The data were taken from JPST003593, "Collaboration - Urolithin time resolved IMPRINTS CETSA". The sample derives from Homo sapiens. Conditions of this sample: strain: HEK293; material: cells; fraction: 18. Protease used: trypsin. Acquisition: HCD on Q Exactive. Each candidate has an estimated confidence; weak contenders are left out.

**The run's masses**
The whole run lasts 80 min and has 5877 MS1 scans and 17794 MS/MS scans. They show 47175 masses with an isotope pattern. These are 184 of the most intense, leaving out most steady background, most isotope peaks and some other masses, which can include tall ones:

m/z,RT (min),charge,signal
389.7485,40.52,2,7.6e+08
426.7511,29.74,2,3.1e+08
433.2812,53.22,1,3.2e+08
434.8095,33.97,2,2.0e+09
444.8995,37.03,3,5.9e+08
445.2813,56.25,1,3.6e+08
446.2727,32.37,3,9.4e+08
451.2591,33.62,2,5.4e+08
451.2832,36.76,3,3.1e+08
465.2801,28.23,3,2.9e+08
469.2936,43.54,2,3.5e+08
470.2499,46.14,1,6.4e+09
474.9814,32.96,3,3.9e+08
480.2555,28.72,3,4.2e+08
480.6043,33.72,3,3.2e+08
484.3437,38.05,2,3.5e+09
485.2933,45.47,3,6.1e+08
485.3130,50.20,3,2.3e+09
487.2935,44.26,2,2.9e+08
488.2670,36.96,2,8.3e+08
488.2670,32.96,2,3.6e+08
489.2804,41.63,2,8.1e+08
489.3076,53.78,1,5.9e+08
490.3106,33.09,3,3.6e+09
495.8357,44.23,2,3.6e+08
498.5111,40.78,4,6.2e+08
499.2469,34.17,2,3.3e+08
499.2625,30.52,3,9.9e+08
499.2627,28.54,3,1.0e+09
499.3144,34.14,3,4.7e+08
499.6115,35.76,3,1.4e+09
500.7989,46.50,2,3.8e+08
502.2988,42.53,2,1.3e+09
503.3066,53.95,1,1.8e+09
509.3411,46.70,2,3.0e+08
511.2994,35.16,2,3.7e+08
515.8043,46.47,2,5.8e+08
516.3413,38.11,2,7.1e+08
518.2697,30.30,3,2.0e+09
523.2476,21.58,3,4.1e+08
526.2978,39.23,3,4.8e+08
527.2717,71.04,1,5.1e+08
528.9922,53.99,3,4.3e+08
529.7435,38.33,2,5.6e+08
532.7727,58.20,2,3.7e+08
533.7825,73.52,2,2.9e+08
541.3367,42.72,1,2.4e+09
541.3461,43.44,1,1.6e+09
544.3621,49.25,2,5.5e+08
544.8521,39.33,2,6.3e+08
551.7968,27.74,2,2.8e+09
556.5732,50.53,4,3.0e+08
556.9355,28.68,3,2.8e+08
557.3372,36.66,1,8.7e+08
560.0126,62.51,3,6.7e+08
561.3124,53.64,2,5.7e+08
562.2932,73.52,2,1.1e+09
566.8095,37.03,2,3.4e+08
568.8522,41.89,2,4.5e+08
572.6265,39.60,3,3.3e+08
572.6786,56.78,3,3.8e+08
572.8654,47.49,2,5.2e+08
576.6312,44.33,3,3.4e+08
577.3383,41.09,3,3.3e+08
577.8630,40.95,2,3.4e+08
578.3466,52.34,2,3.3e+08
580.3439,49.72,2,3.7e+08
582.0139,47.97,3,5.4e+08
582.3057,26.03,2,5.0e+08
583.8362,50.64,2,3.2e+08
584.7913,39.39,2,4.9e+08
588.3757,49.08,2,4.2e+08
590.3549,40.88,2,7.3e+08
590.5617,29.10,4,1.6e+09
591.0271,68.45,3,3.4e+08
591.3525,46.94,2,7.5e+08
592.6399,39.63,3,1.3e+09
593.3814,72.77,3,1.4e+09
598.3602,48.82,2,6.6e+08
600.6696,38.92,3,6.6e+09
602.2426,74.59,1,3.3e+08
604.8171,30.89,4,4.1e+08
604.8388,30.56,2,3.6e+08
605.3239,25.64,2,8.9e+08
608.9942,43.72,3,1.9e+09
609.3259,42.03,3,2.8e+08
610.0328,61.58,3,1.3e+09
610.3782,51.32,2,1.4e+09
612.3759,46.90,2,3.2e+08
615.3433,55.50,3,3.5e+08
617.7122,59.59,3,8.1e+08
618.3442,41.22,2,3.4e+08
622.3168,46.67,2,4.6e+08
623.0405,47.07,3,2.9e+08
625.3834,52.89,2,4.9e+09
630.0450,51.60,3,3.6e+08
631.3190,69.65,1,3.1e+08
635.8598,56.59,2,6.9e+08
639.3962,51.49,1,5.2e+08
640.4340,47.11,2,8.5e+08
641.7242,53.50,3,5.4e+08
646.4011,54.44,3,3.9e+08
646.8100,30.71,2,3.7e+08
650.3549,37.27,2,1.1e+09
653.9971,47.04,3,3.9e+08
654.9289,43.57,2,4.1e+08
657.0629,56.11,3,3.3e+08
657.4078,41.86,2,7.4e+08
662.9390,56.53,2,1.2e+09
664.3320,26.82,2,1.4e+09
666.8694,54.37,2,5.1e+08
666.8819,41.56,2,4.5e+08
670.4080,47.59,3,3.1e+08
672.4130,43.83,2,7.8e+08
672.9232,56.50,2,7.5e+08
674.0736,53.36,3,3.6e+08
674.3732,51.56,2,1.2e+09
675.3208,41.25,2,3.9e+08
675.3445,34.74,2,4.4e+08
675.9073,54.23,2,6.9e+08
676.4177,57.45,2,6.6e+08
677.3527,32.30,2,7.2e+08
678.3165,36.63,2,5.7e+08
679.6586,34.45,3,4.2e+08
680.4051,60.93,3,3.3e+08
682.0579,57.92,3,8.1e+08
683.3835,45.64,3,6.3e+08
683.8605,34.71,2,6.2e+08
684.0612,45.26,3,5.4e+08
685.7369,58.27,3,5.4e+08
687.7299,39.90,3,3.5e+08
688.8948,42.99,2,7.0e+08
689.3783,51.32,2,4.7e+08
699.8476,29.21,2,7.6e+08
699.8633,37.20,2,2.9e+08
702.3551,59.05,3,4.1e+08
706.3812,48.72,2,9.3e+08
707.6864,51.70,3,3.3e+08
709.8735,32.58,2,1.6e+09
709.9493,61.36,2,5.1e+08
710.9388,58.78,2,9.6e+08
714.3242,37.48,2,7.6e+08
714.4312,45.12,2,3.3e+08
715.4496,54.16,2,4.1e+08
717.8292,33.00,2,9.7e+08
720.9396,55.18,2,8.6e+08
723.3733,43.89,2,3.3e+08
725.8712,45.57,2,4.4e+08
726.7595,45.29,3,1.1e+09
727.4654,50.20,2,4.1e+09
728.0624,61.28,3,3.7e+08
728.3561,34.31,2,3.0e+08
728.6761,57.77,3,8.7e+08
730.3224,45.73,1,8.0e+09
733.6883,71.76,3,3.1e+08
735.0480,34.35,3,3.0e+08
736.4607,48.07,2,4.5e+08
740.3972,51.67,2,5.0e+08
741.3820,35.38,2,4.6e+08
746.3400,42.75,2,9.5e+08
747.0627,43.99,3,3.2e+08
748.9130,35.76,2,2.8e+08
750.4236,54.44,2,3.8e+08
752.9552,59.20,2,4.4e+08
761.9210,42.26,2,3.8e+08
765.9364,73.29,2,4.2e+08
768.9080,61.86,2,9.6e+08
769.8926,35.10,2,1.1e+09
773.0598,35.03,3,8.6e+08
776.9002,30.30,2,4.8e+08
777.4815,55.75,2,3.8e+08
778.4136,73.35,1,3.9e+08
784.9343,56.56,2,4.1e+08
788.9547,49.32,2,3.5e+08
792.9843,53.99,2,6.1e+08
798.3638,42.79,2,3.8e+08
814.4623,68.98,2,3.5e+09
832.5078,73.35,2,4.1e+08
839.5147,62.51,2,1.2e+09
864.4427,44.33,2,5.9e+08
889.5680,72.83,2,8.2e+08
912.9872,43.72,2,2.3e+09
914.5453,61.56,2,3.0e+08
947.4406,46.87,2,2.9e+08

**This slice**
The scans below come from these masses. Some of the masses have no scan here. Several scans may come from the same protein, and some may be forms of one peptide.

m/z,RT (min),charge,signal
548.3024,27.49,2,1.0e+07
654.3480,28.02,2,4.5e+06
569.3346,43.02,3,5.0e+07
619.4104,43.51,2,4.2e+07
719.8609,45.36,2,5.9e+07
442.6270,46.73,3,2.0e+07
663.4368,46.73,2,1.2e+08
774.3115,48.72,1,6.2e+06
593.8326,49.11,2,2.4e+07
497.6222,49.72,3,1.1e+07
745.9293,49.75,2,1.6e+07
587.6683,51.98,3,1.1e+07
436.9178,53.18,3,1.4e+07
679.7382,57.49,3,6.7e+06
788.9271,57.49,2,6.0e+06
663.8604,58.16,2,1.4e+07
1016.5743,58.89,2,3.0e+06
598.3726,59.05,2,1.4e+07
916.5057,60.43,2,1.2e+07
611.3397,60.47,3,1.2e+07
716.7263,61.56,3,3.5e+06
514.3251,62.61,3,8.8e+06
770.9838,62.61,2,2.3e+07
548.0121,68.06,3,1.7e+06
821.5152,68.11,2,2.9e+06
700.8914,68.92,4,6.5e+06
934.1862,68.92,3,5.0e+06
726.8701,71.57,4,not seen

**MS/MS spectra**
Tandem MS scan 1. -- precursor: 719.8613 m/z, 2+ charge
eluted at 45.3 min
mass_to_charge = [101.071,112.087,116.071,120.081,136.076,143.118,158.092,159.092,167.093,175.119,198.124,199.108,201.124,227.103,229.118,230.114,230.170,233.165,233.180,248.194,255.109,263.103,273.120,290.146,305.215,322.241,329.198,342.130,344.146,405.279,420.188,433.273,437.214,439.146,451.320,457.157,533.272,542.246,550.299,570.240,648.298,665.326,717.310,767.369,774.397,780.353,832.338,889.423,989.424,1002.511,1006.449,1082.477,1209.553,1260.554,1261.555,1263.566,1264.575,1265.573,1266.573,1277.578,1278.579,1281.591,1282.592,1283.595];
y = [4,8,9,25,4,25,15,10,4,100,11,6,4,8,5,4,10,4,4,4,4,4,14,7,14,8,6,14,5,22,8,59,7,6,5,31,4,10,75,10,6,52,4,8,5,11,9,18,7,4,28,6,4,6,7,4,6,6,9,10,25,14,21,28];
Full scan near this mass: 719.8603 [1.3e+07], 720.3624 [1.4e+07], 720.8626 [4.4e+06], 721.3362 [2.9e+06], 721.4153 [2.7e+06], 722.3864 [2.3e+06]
Explained peaks: 175.12 is y1, 290.15 is y2, 437.21 is y3, 550.30 is y4, 665.33 is y5, 780.35 is y6, 1006.45 is y8, 433.27 is b1, 774.40 is b4, 889.42 is b5, 1002.51 is b6, 158.09 is y1-NH3, 273.12 is y2-NH3, 420.19 is y3-NH3, 533.27 is y4-NH3, 648.30 is y5-NH3, 989.42 is y8-NH3, 405.28 is a1, 199.11 is internal PE-CO, 201.12 is internal DL-CO, 227.10 is internal PE, 229.12 is internal DL, 263.10 is internal FD, 342.13 is internal PED, 344.15 is internal DDL, 457.16 is internal PEDD, 570.24 is internal PEDDL, 717.31 is internal PEDDLF, 101.07 is Q immonium, 112.09 is R-NH3 immonium, 120.08 is F immonium, 305.22 is cleaved tag
Ranking:
1. [TMTpro]-QPEDDLFDR (0.99)

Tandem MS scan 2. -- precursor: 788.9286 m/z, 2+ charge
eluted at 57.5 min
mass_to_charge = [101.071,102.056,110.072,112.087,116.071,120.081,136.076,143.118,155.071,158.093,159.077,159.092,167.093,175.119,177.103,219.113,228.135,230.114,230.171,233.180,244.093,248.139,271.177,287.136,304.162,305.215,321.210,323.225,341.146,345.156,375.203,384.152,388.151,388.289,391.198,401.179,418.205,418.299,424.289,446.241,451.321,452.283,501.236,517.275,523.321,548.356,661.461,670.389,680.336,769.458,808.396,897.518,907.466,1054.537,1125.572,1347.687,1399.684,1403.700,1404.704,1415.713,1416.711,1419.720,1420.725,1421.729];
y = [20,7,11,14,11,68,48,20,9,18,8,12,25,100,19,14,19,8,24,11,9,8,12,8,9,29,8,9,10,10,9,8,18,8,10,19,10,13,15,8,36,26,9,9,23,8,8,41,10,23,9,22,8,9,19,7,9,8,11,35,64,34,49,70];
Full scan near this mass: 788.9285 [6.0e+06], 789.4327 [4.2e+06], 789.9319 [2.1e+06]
Explained peaks: 175.12 is y1, 304.16 is y2, 418.21 is y3, 517.28 is y4, 680.34 is y5, 808.40 is y6, 907.47 is y7, 1054.54 is y8, 1125.57 is y9, 452.28 is b1, 523.32 is b2, 670.39 is b3, 769.46 is b4, 897.52 is b5, 158.09 is y1-NH3, 287.14 is y2-NH3, 401.18 is y3-NH3, 424.29 is a1, 375.20 is internal FVQ, 391.20 is internal VQY, 446.24 is internal AFVQ, 101.07 is Q immonium, 102.06 is E immonium, 112.09 is R-NH3 immonium, 120.08 is F immonium, 136.08 is Y immonium, 305.22 is cleaved tag
Ranking:
1. [TMTpro]-FAFVQYVNER (0.99)

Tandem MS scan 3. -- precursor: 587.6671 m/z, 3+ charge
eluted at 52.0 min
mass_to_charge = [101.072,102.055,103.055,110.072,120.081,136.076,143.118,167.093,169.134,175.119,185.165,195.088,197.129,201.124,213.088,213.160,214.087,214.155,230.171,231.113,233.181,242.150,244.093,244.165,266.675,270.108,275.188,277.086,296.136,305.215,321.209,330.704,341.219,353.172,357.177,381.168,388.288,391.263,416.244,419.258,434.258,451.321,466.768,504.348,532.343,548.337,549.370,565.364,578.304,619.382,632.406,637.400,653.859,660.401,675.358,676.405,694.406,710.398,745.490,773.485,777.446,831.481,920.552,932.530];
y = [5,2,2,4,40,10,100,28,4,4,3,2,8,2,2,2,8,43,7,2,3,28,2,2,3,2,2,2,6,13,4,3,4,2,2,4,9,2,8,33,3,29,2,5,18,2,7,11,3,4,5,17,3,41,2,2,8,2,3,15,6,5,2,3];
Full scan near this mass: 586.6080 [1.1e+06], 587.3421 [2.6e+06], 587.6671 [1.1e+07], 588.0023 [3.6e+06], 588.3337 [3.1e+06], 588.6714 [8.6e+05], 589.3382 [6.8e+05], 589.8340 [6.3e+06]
Explained peaks: 451.32 is y1, 565.36 is y2, 694.41 is y3, 419.26 is b1, 532.34 is b2, 660.40 is b3, 773.49 is b4, 920.55 is b5, 548.34 is y2-NH3, 777.45 is y4-CH4SO, 391.26 is a1, 504.35 is a2, 632.41 is a3, 745.49 is a4, 101.07 is Q immonium, 102.06 is E immonium, 120.08 is F immonium, 305.22 is cleaved tag
Ranking:
1. [TMTpro]-NLQLFM[Oxidation]ENK[TMTpro] (0.99)

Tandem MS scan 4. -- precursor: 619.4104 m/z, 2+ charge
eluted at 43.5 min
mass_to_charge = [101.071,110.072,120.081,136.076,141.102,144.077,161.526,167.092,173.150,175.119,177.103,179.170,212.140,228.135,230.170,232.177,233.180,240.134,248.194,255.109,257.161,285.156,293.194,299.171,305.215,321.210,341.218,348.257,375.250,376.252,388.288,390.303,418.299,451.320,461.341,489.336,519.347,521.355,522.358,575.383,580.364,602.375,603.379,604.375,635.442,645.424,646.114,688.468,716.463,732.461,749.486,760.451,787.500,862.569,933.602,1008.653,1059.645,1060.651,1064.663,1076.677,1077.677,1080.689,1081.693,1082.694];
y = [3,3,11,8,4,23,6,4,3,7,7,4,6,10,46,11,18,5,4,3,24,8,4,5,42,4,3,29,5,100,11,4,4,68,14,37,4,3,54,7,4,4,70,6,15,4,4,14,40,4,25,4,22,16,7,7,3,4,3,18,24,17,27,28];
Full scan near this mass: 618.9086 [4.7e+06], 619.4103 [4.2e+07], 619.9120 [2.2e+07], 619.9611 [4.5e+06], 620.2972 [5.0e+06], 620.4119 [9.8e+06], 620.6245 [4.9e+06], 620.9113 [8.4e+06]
Explained peaks: 451.32 is y1, 522.36 is y2, 635.44 is y3, 749.49 is y5, 375.25 is y5++, 862.57 is y6, 376.25 is b1, 489.34 is b2, 603.38 is b4, 716.46 is b5, 787.50 is b6, 732.46 is y5-NH3, 348.26 is a1, 461.34 is a2, 575.38 is a4, 688.47 is a5, 228.14 is internal LGG, 299.17 is internal GGLA, 341.22 is internal LGGL, 305.22 is cleaved tag
Ranking:
1. [TMTpro]-ALGGLAK[TMTpro] (0.95)

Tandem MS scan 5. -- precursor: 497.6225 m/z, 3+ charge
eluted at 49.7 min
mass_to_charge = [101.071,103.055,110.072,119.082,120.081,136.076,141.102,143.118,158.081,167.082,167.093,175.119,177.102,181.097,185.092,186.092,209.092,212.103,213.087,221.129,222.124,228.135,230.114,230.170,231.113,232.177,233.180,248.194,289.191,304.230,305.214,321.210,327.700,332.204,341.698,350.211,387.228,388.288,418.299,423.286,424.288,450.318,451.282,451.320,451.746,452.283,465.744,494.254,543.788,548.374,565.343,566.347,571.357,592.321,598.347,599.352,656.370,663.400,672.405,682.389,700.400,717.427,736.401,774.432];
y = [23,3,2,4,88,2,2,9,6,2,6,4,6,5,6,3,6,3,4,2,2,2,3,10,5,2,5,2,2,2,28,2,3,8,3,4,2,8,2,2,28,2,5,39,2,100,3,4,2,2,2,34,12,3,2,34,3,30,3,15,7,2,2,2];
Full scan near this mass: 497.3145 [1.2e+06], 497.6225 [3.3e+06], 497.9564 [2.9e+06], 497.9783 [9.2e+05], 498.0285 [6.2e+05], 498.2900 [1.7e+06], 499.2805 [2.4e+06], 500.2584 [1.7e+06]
Explained peaks: 451.32 is y1, 566.35 is y2, 663.40 is y3, 332.20 is y3++, 452.28 is b1, 599.35 is b2, 700.40 is b3, 774.43 is y4-NH3, 387.23 is y4-H2O++, 682.39 is b3-H2O, 424.29 is a1, 571.36 is a2, 672.41 is a3, 185.09 is internal PD-CO, 212.10 is internal TQ-H2O, 213.09 is internal PD, 230.11 is internal TQ, 101.07 is Q immonium, 120.08 is F immonium, 305.21 is cleaved tag
Ranking:
1. [TMTpro]-FFTQPDK[TMTpro] (0.95)

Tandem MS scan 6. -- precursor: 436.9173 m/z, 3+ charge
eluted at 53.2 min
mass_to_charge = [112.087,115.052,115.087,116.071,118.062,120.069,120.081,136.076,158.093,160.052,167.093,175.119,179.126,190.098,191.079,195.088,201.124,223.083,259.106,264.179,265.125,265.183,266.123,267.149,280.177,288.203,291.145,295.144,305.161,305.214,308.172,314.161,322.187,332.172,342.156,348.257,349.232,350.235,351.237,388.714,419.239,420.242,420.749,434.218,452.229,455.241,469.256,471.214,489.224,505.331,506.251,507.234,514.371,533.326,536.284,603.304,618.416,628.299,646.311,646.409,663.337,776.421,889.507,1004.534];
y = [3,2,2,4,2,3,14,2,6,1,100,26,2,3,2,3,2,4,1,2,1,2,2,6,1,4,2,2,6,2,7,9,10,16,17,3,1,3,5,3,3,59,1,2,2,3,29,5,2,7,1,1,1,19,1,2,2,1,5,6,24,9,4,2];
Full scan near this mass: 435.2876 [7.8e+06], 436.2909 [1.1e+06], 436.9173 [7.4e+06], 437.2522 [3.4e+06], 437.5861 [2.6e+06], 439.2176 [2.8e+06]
Explained peaks: 175.12 is y1, 322.19 is y2, 469.26 is y3, 663.34 is y4, 332.17 is y4++, 776.42 is y5, 388.71 is y5++, 889.51 is y6, 420.24 is b1, 533.33 is b2, 646.41 is b3, 420.75 is b4++, 158.09 is y1-NH3, 305.16 is y2-NH3, 452.23 is y3-NH3, 646.31 is y4-NH3, 505.33 is a2, 618.42 is a3, 267.15 is internal FF-CO, 280.18 is internal IH[Carbamidomethyl]-CO, 295.14 is internal FF, 308.17 is internal IH[Carbamidomethyl], 314.16 is internal H[Carbamidomethyl]F-CO, 342.16 is internal H[Carbamidomethyl]F, 455.24 is internal IH[Carbamidomethyl]F, 489.22 is internal H[Carbamidomethyl]FF, 112.09 is R-NH3 immonium, 120.08 is F immonium, 305.21 is cleaved tag
Ranking:
1. [TMTpro]-DIIH[Carbamidomethyl]FFR (0.90)

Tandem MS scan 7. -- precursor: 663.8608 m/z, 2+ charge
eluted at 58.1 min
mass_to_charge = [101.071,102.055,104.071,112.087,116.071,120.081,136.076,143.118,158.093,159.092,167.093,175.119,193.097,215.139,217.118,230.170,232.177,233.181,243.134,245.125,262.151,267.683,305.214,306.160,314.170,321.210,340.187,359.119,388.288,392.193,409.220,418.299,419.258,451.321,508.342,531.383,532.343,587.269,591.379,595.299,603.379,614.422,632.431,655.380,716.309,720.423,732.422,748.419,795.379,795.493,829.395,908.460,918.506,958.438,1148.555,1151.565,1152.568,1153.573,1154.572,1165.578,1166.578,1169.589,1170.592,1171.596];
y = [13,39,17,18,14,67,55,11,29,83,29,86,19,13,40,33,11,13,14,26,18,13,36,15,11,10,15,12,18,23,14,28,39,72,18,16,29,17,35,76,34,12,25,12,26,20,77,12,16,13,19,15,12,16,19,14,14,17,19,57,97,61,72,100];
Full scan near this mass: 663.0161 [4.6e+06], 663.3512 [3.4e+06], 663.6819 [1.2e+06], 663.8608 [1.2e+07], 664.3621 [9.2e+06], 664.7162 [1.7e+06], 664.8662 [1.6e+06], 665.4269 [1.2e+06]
Explained peaks: 175.12 is y1, 262.15 is y2, 409.22 is y3, 595.30 is y4, 795.38 is y6, 908.46 is y7, 419.26 is b1, 532.34 is b2, 603.38 is b3, 732.42 is b4, 918.51 is b5, 158.09 is y1-NH3, 245.13 is y2-NH3, 392.19 is y3-NH3, 314.17 is internal LAE, 102.06 is E immonium, 112.09 is R-NH3 immonium, 120.08 is F immonium, 159.09 is W immonium, 305.21 is cleaved tag
Ranking:
1. [TMTpro]-NLAEWFSR (0.99)

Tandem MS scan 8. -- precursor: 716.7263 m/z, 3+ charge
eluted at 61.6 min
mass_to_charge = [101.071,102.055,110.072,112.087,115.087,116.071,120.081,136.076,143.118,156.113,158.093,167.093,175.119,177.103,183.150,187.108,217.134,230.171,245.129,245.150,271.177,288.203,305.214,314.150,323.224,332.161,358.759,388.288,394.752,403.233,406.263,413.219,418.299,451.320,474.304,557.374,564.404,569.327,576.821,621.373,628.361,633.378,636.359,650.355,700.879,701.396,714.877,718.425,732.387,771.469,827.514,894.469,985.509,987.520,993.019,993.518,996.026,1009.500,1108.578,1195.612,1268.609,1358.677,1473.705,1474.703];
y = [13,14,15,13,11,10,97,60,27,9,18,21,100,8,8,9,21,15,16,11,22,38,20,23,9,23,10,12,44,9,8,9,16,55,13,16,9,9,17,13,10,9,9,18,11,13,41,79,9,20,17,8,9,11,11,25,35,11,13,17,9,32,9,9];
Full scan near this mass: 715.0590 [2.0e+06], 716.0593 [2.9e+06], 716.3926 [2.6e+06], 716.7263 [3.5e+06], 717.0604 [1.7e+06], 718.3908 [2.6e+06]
Explained peaks: 175.12 is y1, 288.20 is y2, 474.30 is y4, 621.37 is y5, 718.43 is y6, 1108.58 is y10, 1195.61 is y11, 1358.68 is y12, 1473.71 is y13, 418.30 is b1, 394.75 is b4++, 576.82 is b8++, 650.36 is b9++, 714.88 is b10++, 158.09 is y1-NH3, 271.18 is y2-NH3, 701.40 is y6-NH3, 557.37 is b2-NH3, 771.47 is b4-NH3, 187.11 is internal SV, 217.13 is internal PF-CO, 245.13 is internal PF, 314.15 is internal PFS-H2O, 332.16 is internal PFS, 102.06 is E immonium, 112.09 is R-NH3 immonium, 120.08 is F immonium, 136.08 is Y immonium, 305.21 is cleaved tag, 1474.70 is y13 iso1
Ranking:
1. [TMTpro]-LRVDYSGGFEPFSVLR via the M+2 peak (0.99)

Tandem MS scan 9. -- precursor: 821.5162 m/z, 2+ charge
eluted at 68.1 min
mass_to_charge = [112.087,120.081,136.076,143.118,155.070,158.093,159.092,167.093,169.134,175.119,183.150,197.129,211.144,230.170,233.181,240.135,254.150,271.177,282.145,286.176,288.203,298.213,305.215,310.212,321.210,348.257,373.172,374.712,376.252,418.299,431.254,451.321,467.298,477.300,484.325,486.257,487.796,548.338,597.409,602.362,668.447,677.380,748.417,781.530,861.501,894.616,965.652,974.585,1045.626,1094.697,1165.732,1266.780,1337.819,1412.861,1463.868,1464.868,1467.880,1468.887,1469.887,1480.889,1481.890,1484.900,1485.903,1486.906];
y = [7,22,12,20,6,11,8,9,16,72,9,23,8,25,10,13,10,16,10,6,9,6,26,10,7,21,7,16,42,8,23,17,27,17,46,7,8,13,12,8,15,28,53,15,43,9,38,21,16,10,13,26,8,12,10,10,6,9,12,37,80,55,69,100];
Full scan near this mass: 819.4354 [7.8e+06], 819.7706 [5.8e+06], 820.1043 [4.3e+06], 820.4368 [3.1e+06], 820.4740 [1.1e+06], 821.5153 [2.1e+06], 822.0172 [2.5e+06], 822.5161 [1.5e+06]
Explained peaks: 175.12 is y1, 288.20 is y2, 484.33 is y4, 597.41 is y5, 668.45 is y6, 781.53 is y7, 894.62 is y8, 965.65 is y9, 1094.70 is y10, 1165.73 is y11, 1266.78 is y12, 376.25 is b1, 477.30 is b2, 548.34 is b3, 677.38 is b4, 748.42 is b5, 861.50 is b6, 974.59 is b7, 1045.63 is b8, 158.09 is y1-NH3, 271.18 is y2-NH3, 467.30 is y4-NH3, 348.26 is a1, 169.13 is internal PV-CO, 183.15 is internal LP-CO, 197.13 is internal PV, 211.14 is internal LP, 298.21 is internal ALL, 310.21 is internal LPV, 373.17 is internal TAEA, 112.09 is R-NH3 immonium, 305.22 is cleaved tag
Ranking:
1. [TMTpro]-ATAEALLALPVLR (0.99)

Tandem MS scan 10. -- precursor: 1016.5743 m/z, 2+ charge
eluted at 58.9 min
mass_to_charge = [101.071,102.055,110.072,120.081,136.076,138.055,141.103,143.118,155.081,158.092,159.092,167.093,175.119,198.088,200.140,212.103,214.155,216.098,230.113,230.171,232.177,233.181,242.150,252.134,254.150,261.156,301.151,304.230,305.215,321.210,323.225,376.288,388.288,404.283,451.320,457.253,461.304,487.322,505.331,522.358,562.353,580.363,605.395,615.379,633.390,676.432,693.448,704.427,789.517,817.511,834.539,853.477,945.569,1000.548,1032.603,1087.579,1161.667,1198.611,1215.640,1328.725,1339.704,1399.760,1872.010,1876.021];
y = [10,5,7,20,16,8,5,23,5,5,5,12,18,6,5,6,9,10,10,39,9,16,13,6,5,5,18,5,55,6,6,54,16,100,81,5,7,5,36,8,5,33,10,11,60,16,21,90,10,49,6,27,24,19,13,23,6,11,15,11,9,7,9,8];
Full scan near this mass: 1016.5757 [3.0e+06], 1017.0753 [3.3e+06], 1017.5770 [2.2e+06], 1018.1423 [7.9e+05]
Explained peaks: 451.32 is y1, 580.36 is y2, 693.45 is y3, 853.48 is y4, 1000.55 is y5, 1087.58 is y6, 1215.64 is y7, 1328.73 is y8, 1399.76 is y9, 404.28 is b1, 505.33 is b2, 633.39 is b3, 704.43 is b4, 817.51 is b5, 945.57 is b6, 1032.60 is b7, 1339.70 is b9, 562.35 is y2-H2O, 1198.61 is y7-NH3, 487.32 is b2-H2O, 615.38 is b3-H2O, 1161.67 is b8-H2O, 376.29 is a1, 605.40 is a3, 676.43 is a4, 789.52 is a5, 198.09 is internal QS-H2O, 212.10 is internal TQ-H2O, 214.16 is internal IQ-CO, 216.10 is internal QS, 230.11 is internal TQ, 242.15 is internal IQ, 301.15 is internal TQA, 101.07 is Q immonium, 102.06 is E immonium, 120.08 is F immonium, 305.22 is cleaved tag
Ranking:
1. [TMTpro]-VTQAIQSFC[Carbamidomethyl]LEK[TMTpro] (0.99)

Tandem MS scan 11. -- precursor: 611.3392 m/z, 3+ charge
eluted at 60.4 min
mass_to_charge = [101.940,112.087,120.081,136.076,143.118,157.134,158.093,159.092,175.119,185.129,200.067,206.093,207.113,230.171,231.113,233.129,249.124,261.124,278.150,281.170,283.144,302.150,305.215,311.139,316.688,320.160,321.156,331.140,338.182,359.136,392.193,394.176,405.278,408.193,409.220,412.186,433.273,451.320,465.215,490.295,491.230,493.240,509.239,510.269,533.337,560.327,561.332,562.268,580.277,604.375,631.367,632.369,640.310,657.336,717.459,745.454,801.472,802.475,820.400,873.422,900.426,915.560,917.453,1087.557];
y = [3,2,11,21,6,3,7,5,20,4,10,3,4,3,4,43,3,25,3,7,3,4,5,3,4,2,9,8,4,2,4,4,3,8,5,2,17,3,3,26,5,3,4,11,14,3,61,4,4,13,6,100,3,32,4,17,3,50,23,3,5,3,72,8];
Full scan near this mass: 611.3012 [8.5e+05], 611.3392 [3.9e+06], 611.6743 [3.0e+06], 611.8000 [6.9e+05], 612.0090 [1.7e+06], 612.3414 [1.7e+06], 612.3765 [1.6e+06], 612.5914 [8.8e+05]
Explained peaks: 175.12 is y1, 338.18 is y2, 409.22 is y3, 510.27 is y4, 657.34 is y5, 820.40 is y6, 917.45 is y7, 1087.56 is y9, 433.27 is b1, 490.30 is b2, 561.33 is b3, 632.37 is b4, 745.45 is b5, 802.48 is b6, 915.56 is b7, 158.09 is y1-NH3, 321.16 is y2-NH3, 392.19 is y3-NH3, 493.24 is y4-NH3, 640.31 is y5-NH3, 900.43 is y7-NH3, 405.28 is a1, 533.34 is a3, 604.38 is a4, 717.46 is a5, 157.13 is internal AI-CO, 185.13 is internal AI, 231.11 is internal FT-H2O, 233.13 is internal PY-CO, 249.12 is internal FT, 261.12 is internal PY, 283.14 is internal YF-CO, 302.15 is internal FTA-H2O, 311.14 is internal YF, 320.16 is internal FTA, 394.18 is internal YFT-H2O, 408.19 is internal PYF, 412.19 is internal YFT, 509.24 is internal PYFT, 580.28 is internal PYFTA, 112.09 is R-NH3 immonium, 120.08 is F immonium, 136.08 is Y immonium, 305.22 is cleaved tag
Ranking:
1. [TMTpro]-QGAAIGIPYFTAYR (0.99)

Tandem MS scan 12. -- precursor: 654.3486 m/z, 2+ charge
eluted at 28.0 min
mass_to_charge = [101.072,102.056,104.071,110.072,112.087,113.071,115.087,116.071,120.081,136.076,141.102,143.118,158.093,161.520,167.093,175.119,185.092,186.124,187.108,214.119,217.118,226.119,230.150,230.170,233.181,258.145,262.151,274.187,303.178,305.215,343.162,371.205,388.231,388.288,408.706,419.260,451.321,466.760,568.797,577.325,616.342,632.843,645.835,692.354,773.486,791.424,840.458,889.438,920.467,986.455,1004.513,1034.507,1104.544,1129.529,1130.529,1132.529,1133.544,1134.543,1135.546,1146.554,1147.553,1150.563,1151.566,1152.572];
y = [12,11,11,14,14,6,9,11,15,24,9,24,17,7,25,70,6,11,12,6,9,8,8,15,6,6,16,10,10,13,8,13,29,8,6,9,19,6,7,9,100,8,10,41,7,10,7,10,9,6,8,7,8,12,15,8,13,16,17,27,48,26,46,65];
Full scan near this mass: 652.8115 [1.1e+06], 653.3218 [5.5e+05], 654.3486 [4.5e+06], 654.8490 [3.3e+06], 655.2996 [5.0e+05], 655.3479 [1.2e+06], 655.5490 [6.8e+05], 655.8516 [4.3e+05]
Explained peaks: 175.12 is y1, 274.19 is y2, 388.23 is y3, 616.34 is y5, 889.44 is y8, 419.26 is b1, 577.33 is b3, 692.35 is b4, 791.42 is b5, 920.47 is b6, 1034.51 is b7, 158.09 is y1-NH3, 371.21 is y3-NH3, 645.84 is precursor-NH3++, 343.16 is internal VEN, 102.06 is E immonium, 112.09 is R-NH3 immonium, 305.22 is cleaved tag
Ranking:
1. [TMTpro]-NSADVENVR (0.99)

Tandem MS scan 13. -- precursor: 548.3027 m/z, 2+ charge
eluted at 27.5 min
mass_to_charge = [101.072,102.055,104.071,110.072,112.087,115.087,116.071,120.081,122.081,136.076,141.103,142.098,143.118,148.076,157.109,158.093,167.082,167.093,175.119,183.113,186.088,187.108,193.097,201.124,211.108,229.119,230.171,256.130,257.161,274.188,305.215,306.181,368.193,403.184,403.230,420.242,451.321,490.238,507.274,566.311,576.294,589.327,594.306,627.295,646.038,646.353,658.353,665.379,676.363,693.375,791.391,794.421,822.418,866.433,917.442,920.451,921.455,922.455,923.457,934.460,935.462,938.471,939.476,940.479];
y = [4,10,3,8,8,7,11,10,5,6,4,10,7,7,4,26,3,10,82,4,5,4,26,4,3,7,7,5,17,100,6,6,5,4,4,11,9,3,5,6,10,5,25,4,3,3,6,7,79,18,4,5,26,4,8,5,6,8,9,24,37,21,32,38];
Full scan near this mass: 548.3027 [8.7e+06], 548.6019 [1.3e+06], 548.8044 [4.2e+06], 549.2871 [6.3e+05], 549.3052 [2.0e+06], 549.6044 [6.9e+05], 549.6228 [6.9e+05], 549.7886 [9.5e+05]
Explained peaks: 175.12 is y1, 274.19 is y2, 403.23 is y3, 589.33 is y5, 676.36 is y6, 420.24 is b1, 507.27 is b2, 594.31 is b3, 693.38 is b4, 822.42 is b5, 157.11 is y1-H2O, 158.09 is y1-NH3, 257.16 is y2-NH3, 658.35 is y6-H2O, 576.29 is b3-H2O, 566.31 is a3, 665.38 is a4, 794.42 is a5, 187.11 is internal SV, 201.12 is internal VE-CO, 211.11 is internal VE-H2O, 229.12 is internal VE, 403.18 is internal SSVE, 102.06 is E immonium, 112.09 is R-NH3 immonium, 305.22 is cleaved tag
Ranking:
1. [TMTpro]-DSSVEVR (0.99)

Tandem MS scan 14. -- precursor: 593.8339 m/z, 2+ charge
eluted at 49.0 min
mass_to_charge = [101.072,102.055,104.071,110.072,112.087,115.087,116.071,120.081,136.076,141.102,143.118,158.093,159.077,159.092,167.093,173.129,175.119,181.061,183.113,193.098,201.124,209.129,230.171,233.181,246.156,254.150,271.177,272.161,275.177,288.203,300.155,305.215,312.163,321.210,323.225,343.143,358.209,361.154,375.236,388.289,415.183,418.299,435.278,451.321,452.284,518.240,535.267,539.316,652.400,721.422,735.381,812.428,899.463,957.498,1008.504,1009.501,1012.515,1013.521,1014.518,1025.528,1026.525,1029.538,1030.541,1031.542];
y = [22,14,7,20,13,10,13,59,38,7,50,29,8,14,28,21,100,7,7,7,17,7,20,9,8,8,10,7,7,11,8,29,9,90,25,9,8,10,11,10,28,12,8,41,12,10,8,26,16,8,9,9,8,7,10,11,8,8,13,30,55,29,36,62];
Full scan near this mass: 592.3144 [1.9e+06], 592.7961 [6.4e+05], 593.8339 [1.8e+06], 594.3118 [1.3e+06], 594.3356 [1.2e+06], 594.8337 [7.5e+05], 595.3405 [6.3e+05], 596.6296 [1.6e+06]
Explained peaks: 175.12 is y1, 288.20 is y2, 375.24 is y3, 535.27 is y4, 735.38 is y6, 452.28 is b1, 539.32 is b2, 652.40 is b3, 812.43 is b4, 899.46 is b5, 158.09 is y1-NH3, 271.18 is y2-NH3, 358.21 is y3-NH3, 518.24 is y4-NH3, 343.14 is internal SLC[Carbamidomethyl]-H2O, 361.15 is internal SLC[Carbamidomethyl], 112.09 is R-NH3 immonium, 120.08 is F immonium, 305.22 is cleaved tag
Ranking:
1. [TMTpro]-FSLC[Carbamidomethyl]SIR (0.99)

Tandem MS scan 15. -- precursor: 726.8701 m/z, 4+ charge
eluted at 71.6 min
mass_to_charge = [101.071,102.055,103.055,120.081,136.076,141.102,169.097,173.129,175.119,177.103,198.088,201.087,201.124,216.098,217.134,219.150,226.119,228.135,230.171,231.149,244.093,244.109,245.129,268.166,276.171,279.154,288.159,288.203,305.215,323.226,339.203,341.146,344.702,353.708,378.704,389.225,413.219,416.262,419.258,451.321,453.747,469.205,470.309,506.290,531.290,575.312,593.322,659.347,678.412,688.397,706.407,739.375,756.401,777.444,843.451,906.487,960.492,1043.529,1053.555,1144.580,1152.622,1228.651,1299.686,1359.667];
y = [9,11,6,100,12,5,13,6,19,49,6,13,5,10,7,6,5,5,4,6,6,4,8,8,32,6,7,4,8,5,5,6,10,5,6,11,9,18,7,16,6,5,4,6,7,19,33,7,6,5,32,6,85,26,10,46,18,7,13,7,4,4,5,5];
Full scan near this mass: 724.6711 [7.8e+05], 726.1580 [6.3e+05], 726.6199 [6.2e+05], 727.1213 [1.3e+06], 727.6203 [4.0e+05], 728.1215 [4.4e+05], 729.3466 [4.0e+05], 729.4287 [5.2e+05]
Explained peaks: 175.12 is y1, 288.20 is y2, 416.26 is y3, 531.29 is y4, 659.35 is y5, 756.40 is y6, 378.70 is y6++, 960.49 is y8, 419.26 is b1, 506.29 is b2, 593.32 is b3, 706.41 is b4, 777.44 is b5, 906.49 is b6, 1053.56 is b7, 1152.62 is b8, 739.38 is y6-NH3, 1043.53 is y9-CH4SO, 1144.58 is y10-CH4SO, 1359.67 is y12-CH4SO, 575.31 is b3-H2O, 688.40 is b4-H2O, 678.41 is a4, 173.13 is internal SL-CO, 198.09 is internal QS-H2O, 201.09 is internal AE, 201.12 is internal SL, 216.10 is internal QS, 217.13 is internal FP-CO, 226.12 is internal PQ, 228.14 is internal VQ, 244.09 is internal QD, 245.13 is internal FP, 341.15 is internal PQD, 469.21 is internal PQDQ, 101.07 is Q immonium, 102.06 is E immonium, 120.08 is F immonium, 305.22 is cleaved tag
Ranking:
1. [TMTpro]-NSSLAEFVQSLSQTM[Oxidation]GFPQDQIR via the M+1 peak (0.99)

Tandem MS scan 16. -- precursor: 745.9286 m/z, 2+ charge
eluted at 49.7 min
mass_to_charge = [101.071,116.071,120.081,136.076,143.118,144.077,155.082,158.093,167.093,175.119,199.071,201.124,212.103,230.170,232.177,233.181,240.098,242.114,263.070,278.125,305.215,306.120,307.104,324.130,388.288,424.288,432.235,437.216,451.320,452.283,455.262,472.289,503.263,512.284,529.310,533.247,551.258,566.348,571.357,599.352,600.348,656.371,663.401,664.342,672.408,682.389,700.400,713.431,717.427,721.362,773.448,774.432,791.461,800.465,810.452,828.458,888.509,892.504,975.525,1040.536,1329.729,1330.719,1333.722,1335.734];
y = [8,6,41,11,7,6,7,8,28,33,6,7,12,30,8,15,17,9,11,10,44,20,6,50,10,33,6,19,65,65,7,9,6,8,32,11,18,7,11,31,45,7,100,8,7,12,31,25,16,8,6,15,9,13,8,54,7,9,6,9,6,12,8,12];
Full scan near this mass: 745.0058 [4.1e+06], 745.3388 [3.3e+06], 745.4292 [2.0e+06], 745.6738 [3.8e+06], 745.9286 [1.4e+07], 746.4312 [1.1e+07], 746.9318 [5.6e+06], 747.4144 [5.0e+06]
The same neutral mass as scan 5, in a different charge state and at about the same time. Shared peaks include scan 5's b1, b2, b3, y1, y2 and y3.
Explained peaks: 451.32 is y1, 566.35 is y2, 663.40 is y3, 791.46 is y4, 892.50 is y5, 452.28 is b1, 599.35 is b2, 700.40 is b3, 828.46 is b4, 1040.54 is b6, 773.45 is y4-H2O, 774.43 is y4-NH3, 682.39 is b3-H2O, 810.45 is b4-H2O, 424.29 is a1, 571.36 is a2, 672.41 is a3, 800.47 is a4, 101.07 is Q immonium, 120.08 is F immonium, 305.22 is cleaved tag
Ranking:
1. [TMTpro]-FFTQPDK[TMTpro] (0.99)

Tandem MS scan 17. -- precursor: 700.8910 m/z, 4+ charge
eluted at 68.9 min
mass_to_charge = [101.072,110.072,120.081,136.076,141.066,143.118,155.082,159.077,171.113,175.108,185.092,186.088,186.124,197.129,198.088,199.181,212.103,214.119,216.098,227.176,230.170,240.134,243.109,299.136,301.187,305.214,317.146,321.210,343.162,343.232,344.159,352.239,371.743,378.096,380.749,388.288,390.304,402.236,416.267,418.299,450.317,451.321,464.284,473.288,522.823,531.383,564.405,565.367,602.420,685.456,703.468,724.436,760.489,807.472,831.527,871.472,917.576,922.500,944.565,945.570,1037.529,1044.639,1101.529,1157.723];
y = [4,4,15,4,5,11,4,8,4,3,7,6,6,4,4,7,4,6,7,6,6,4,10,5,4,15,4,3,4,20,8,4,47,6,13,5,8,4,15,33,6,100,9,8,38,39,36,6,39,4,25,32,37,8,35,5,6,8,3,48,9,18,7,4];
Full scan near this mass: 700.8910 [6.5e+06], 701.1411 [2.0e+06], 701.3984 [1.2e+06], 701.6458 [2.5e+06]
Explained peaks: 451.32 is y1, 564.41 is y2, 724.44 is y3, 871.47 is y4, 1101.53 is y6, 418.30 is b1, 531.38 is b2, 602.42 is b3, 703.47 is b4, 760.49 is b5, 831.53 is b6, 945.57 is b7, 1044.64 is b8, 1157.72 is b9, 807.47 is y4-CH4SO, 922.50 is y5-CH4SO, 1037.53 is y6-CH4SO, 685.46 is b4-H2O, 390.30 is a1, 917.58 is a7, 141.07 is internal TG-H2O, 143.12 is internal GI-CO, 159.08 is internal TG, 171.11 is internal GI, 186.09 is internal AN, 186.12 is internal NV-CO, 198.09 is internal TGG-H2O, 199.18 is internal IL-CO, 214.12 is internal NV, 216.10 is internal TGG, 227.18 is internal IL, 243.11 is internal GAN, 317.15 is internal TTGG, 343.16 is internal GGID, 344.16 is internal TGAN, 378.10 is internal DDM[Oxidation], 305.21 is cleaved tag
Ranking:
1. [TMTpro]-ILATGANVILTTGGIDDM[Oxidation]C[Carbamidomethyl]LK[TMTpro] (0.99)

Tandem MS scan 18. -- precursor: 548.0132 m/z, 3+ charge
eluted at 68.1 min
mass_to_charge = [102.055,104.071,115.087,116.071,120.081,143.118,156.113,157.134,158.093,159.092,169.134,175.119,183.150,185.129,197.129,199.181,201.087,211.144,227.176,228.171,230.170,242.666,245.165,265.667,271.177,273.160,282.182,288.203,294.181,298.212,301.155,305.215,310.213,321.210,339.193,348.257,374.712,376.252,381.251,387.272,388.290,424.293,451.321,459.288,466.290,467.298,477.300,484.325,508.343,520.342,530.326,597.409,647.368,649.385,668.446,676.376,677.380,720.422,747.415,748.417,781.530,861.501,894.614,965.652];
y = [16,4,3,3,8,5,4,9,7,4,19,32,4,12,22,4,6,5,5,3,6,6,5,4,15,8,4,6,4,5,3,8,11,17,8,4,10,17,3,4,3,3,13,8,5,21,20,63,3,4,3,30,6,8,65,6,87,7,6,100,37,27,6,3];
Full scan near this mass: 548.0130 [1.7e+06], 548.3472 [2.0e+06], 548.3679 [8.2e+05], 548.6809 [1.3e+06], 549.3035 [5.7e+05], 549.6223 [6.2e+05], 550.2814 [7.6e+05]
Same neutral mass as scan 9, at another charge and at about the same time. The peaks in common include that scan's y1, y2, y4, y5, y6, y7, y8 and y9.
Explained peaks: 175.12 is y1, 288.20 is y2, 387.27 is y3, 484.33 is y4, 242.67 is y4++, 597.41 is y5, 668.45 is y6, 781.53 is y7, 894.61 is y8, 965.65 is y9, 376.25 is b1, 477.30 is b2, 677.38 is b4, 748.42 is b5, 861.50 is b6, 158.09 is y1-NH3, 271.18 is y2-NH3, 467.30 is y4-NH3, 459.29 is b2-H2O, 530.33 is b3-H2O, 348.26 is a1, 520.34 is a3, 649.39 is a4, 720.42 is a5, 157.13 is internal AL-CO, 169.13 is internal PV-CO, 183.15 is internal LP-CO, 185.13 is internal AL, 197.13 is internal PV, 199.18 is internal LL-CO, 201.09 is internal AE, 211.14 is internal LP, 227.18 is internal LL, 282.18 is internal ALP, 298.21 is internal ALL, 310.21 is internal LPV, 381.25 is internal ALPV, 102.06 is E immonium, 305.22 is cleaved tag
Ranking:
1. [TMTpro]-ATAEALLALPVLR (0.99)

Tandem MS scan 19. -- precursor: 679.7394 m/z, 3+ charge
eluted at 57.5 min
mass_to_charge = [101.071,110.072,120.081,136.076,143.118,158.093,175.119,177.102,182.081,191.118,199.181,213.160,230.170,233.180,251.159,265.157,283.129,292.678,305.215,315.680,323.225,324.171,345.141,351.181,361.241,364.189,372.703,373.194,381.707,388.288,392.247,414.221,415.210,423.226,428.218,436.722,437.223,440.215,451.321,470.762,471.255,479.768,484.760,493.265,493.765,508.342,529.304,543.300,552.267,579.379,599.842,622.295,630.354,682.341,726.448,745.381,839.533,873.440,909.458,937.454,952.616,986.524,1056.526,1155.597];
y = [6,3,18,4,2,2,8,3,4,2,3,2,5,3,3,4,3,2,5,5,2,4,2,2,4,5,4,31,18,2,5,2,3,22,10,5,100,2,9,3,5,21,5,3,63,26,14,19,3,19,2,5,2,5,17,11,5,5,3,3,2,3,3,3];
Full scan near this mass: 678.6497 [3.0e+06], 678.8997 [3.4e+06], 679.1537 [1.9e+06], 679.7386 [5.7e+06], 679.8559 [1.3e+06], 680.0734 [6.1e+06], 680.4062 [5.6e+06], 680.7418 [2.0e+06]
Explained peaks: 451.32 is y1, 508.34 is y2, 579.38 is y3, 726.45 is y4, 839.53 is y5, 952.62 is y6, 392.25 is b1, 529.30 is b2, 265.16 is b2++, 630.35 is b3, 315.68 is b3++, 745.38 is b4, 373.19 is b4++, 873.44 is b5, 437.22 is b5++, 986.52 is b6, 493.77 is b6++, 543.30 is b7++, 599.84 is b8++, 364.19 is b4-H2O++, 428.22 is b5-H2O++, 484.76 is b6-H2O++, 213.16 is internal LV, 345.14 is internal TDQ, 101.07 is Q immonium, 110.07 is H immonium, 120.08 is F immonium, 305.22 is cleaved tag
Ranking:
1. [TMTpro]-SHTDQLVLIFAGK[TMTpro] (0.99)

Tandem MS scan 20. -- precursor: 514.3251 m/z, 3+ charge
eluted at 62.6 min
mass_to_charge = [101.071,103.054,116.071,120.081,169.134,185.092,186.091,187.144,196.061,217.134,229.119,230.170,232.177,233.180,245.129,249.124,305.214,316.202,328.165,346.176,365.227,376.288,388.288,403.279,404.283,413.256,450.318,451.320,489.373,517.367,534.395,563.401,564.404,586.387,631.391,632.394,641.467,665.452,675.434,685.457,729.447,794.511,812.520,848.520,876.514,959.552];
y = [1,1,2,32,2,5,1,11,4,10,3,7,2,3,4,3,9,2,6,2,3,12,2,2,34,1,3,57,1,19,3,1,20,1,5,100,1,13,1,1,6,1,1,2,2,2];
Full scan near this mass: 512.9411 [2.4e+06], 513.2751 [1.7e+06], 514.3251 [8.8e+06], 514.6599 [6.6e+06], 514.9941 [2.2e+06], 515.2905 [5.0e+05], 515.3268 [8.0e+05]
Explained peaks: 451.32 is y1, 564.40 is y2, 665.45 is y3, 812.52 is y4, 404.28 is b1, 517.37 is b2, 632.39 is b3, 729.45 is b4, 876.51 is b5, 794.51 is y4-H2O, 959.55 is b6-H2O, 376.29 is a1, 489.37 is a2, 848.52 is a5, 217.13 is internal PF-CO, 229.12 is internal LD, 245.13 is internal PF, 249.12 is internal FT, 328.17 is internal PFT-H2O, 346.18 is internal PFT, 120.08 is F immonium, 305.21 is cleaved tag
Ranking:
1. [TMTpro]-VLDPFTIK[TMTpro] (0.98)

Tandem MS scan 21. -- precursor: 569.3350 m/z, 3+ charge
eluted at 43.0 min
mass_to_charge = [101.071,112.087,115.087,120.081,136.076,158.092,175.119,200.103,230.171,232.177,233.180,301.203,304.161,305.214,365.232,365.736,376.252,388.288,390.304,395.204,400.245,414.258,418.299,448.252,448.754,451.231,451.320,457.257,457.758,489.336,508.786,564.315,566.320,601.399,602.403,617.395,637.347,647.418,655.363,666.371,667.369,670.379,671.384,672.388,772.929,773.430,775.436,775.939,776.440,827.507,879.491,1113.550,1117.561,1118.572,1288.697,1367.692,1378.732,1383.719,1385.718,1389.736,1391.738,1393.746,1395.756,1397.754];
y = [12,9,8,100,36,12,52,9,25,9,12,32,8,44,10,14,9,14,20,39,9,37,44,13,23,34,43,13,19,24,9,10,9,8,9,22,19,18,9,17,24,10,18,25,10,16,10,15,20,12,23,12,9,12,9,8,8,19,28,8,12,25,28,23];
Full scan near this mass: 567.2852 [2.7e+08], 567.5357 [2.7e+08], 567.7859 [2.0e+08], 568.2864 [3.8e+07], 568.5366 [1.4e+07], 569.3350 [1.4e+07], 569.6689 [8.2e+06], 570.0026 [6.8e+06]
Explained peaks: 451.32 is y1, 827.51 is y4, 414.26 is y4++, 1288.70 is y8, 418.30 is b1, 489.34 is b2, 617.40 is b3, 879.49 is b5, 647.42 is y3-NH3, 390.30 is a1, 101.07 is Q immonium, 112.09 is R-NH3 immonium, 120.08 is F immonium, 136.08 is Y immonium, 305.21 is cleaved tag
Ranking:
1. [TMTpro]-LAQFDYGRK[TMTpro] (0.95)

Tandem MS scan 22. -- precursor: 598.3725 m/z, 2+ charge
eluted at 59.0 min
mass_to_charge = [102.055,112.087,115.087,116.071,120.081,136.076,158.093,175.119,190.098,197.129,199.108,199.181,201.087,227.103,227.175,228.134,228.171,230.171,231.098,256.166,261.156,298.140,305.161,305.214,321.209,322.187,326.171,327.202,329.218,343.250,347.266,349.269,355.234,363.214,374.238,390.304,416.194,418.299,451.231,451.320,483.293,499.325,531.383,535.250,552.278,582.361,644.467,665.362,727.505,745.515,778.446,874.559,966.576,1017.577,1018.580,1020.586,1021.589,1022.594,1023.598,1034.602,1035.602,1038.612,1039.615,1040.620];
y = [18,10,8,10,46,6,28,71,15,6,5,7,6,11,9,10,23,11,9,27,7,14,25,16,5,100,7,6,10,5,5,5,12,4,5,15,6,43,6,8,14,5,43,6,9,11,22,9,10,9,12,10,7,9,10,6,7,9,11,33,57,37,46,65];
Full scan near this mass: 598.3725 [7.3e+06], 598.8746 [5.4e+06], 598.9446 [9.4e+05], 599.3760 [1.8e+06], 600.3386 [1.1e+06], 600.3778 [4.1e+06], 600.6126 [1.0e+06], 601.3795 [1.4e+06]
Explained peaks: 175.12 is y1, 322.19 is y2, 451.23 is y3, 552.28 is y4, 665.36 is y5, 778.45 is y6, 418.30 is b1, 531.38 is b2, 644.47 is b3, 745.52 is b4, 874.56 is b5, 158.09 is y1-NH3, 305.16 is y2-NH3, 535.25 is y4-NH3, 727.51 is b4-H2O, 390.30 is a1, 199.18 is internal LL-CO, 227.18 is internal LL, 231.10 is internal TE, 102.06 is E immonium, 112.09 is R-NH3 immonium, 120.08 is F immonium, 305.21 is cleaved tag
Ranking:
1. [TMTpro]-LLLTEFR (0.99)

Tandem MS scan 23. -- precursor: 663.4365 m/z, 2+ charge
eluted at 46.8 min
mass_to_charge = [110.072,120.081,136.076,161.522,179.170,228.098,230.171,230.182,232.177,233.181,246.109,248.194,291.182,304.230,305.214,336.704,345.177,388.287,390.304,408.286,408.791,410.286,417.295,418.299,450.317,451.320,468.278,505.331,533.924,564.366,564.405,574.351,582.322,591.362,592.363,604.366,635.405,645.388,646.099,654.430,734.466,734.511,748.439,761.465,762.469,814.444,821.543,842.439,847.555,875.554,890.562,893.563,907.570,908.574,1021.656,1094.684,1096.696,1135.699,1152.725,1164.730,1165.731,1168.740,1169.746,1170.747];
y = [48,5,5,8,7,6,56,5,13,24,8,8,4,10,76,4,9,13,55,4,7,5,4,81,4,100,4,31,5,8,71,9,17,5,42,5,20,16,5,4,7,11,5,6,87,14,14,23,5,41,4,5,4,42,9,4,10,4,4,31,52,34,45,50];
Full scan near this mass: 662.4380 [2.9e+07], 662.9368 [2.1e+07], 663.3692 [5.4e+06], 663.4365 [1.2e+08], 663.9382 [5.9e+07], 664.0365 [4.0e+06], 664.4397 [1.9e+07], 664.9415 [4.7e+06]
Explained peaks: 451.32 is y1, 564.41 is y2, 734.51 is y4, 821.54 is y5, 908.57 is y6, 418.30 is b1, 505.33 is b2, 592.36 is b3, 762.47 is b5, 875.55 is b6, 890.56 is y6-H2O, 574.35 is b3-H2O, 645.39 is b4-H2O, 390.30 is a1, 564.37 is a3, 847.56 is a6, 654.43 is precursor-H2O++, 228.10 is internal SSA-H2O, 246.11 is internal SSA, 345.18 is internal SSAV, 305.21 is cleaved tag
Ranking:
1. [TMTpro]-ISSAVLK[TMTpro] (0.90)

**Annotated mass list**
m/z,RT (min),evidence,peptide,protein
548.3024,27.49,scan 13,[TMTpro]-DSSVEVR,EIF3D
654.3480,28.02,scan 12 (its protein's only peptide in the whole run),[TMTpro]-NSADVENVR,TMEM131 (rests on one peptide)
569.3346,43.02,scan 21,[TMTpro]-LAQFDYGRK[TMTpro],ATAD3A (or a close relative)
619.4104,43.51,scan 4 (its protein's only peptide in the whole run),[TMTpro]-ALGGLAK[TMTpro],ANKRD35 (rests on one peptide)
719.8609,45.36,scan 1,[TMTpro]-QPEDDLFDR,TOP1
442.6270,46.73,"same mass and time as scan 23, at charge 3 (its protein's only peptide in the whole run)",[TMTpro]-ISSAVLK[TMTpro],NDUFA8 (rests on one peptide)
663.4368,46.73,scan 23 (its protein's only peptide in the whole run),[TMTpro]-ISSAVLK[TMTpro],NDUFA8 (rests on one peptide)
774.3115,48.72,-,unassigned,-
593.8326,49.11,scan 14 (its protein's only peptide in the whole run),[TMTpro]-FSLC[Carbamidomethyl]SIR,ADAM10 (rests on one peptide)
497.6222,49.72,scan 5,[TMTpro]-FFTQPDK[TMTpro],PDS5B
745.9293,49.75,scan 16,[TMTpro]-FFTQPDK[TMTpro],PDS5B
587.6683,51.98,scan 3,[TMTpro]-NLQLFM[Oxidation]ENK[TMTpro],TOP1 (or a close relative)
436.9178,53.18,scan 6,[TMTpro]-DIIH[Carbamidomethyl]FFR,MRE11
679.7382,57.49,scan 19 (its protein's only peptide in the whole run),[TMTpro]-SHTDQLVLIFAGK[TMTpro],UBQLN1 (rests on one peptide)
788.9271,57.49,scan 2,[TMTpro]-FAFVQYVNER,HNRNPC
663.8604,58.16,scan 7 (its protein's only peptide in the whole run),[TMTpro]-NLAEWFSR,NLRX1 (rests on one peptide)
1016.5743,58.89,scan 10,[TMTpro]-VTQAIQSFC[Carbamidomethyl]LEK[TMTpro],MRE11
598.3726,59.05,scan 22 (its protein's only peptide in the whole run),[TMTpro]-LLLTEFR,NBN (rests on one peptide)
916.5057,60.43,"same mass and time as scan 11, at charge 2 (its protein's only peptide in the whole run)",[TMTpro]-QGAAIGIPYFTAYR,CRYZ (rests on one peptide)
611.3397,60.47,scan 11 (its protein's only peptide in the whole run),[TMTpro]-QGAAIGIPYFTAYR,CRYZ (rests on one peptide)
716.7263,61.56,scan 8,[TMTpro]-LRVDYSGGFEPFSVLR via the M+2 peak,MRE11
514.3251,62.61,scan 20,[TMTpro]-VLDPFTIK[TMTpro],TKT (or a close relative)
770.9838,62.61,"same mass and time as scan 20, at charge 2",[TMTpro]-VLDPFTIK[TMTpro],TKT (or a close relative)
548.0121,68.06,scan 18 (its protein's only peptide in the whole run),[TMTpro]-ATAEALLALPVLR,PKMYT1 (rests on one peptide)
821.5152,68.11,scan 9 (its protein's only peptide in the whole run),[TMTpro]-ATAEALLALPVLR,PKMYT1 (rests on one peptide)
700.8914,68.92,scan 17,[TMTpro]-ILATGANVILTTGGIDDM[Oxidation]C[Carbamidomethyl]LK[TMTpro],TCP1
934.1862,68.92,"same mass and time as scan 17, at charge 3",[TMTpro]-ILATGANVILTTGGIDDM[Oxidation]C[Carbamidomethyl]LK[TMTpro],TCP1
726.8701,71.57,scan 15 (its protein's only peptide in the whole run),[TMTpro]-NSSLAEFVQSLSQTM[Oxidation]GFPQDQIR via the M+1 peak,USP7 (rests on one peptide)

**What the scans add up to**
- Scans 1 and 3: 2 peptides of DNA topoisomerase 1 (TOP1, P11387). These scans cover residues 550-567 of its 765 residues. 1 of the peptides could also come from a close relative.
- Scans 6, 8 and 10: 3 peptides of Double-strand break repair protein MRE11 (MRE11, P49959). These scans cover residues 328-339, 365-380 and 394-400 of its 708 residues.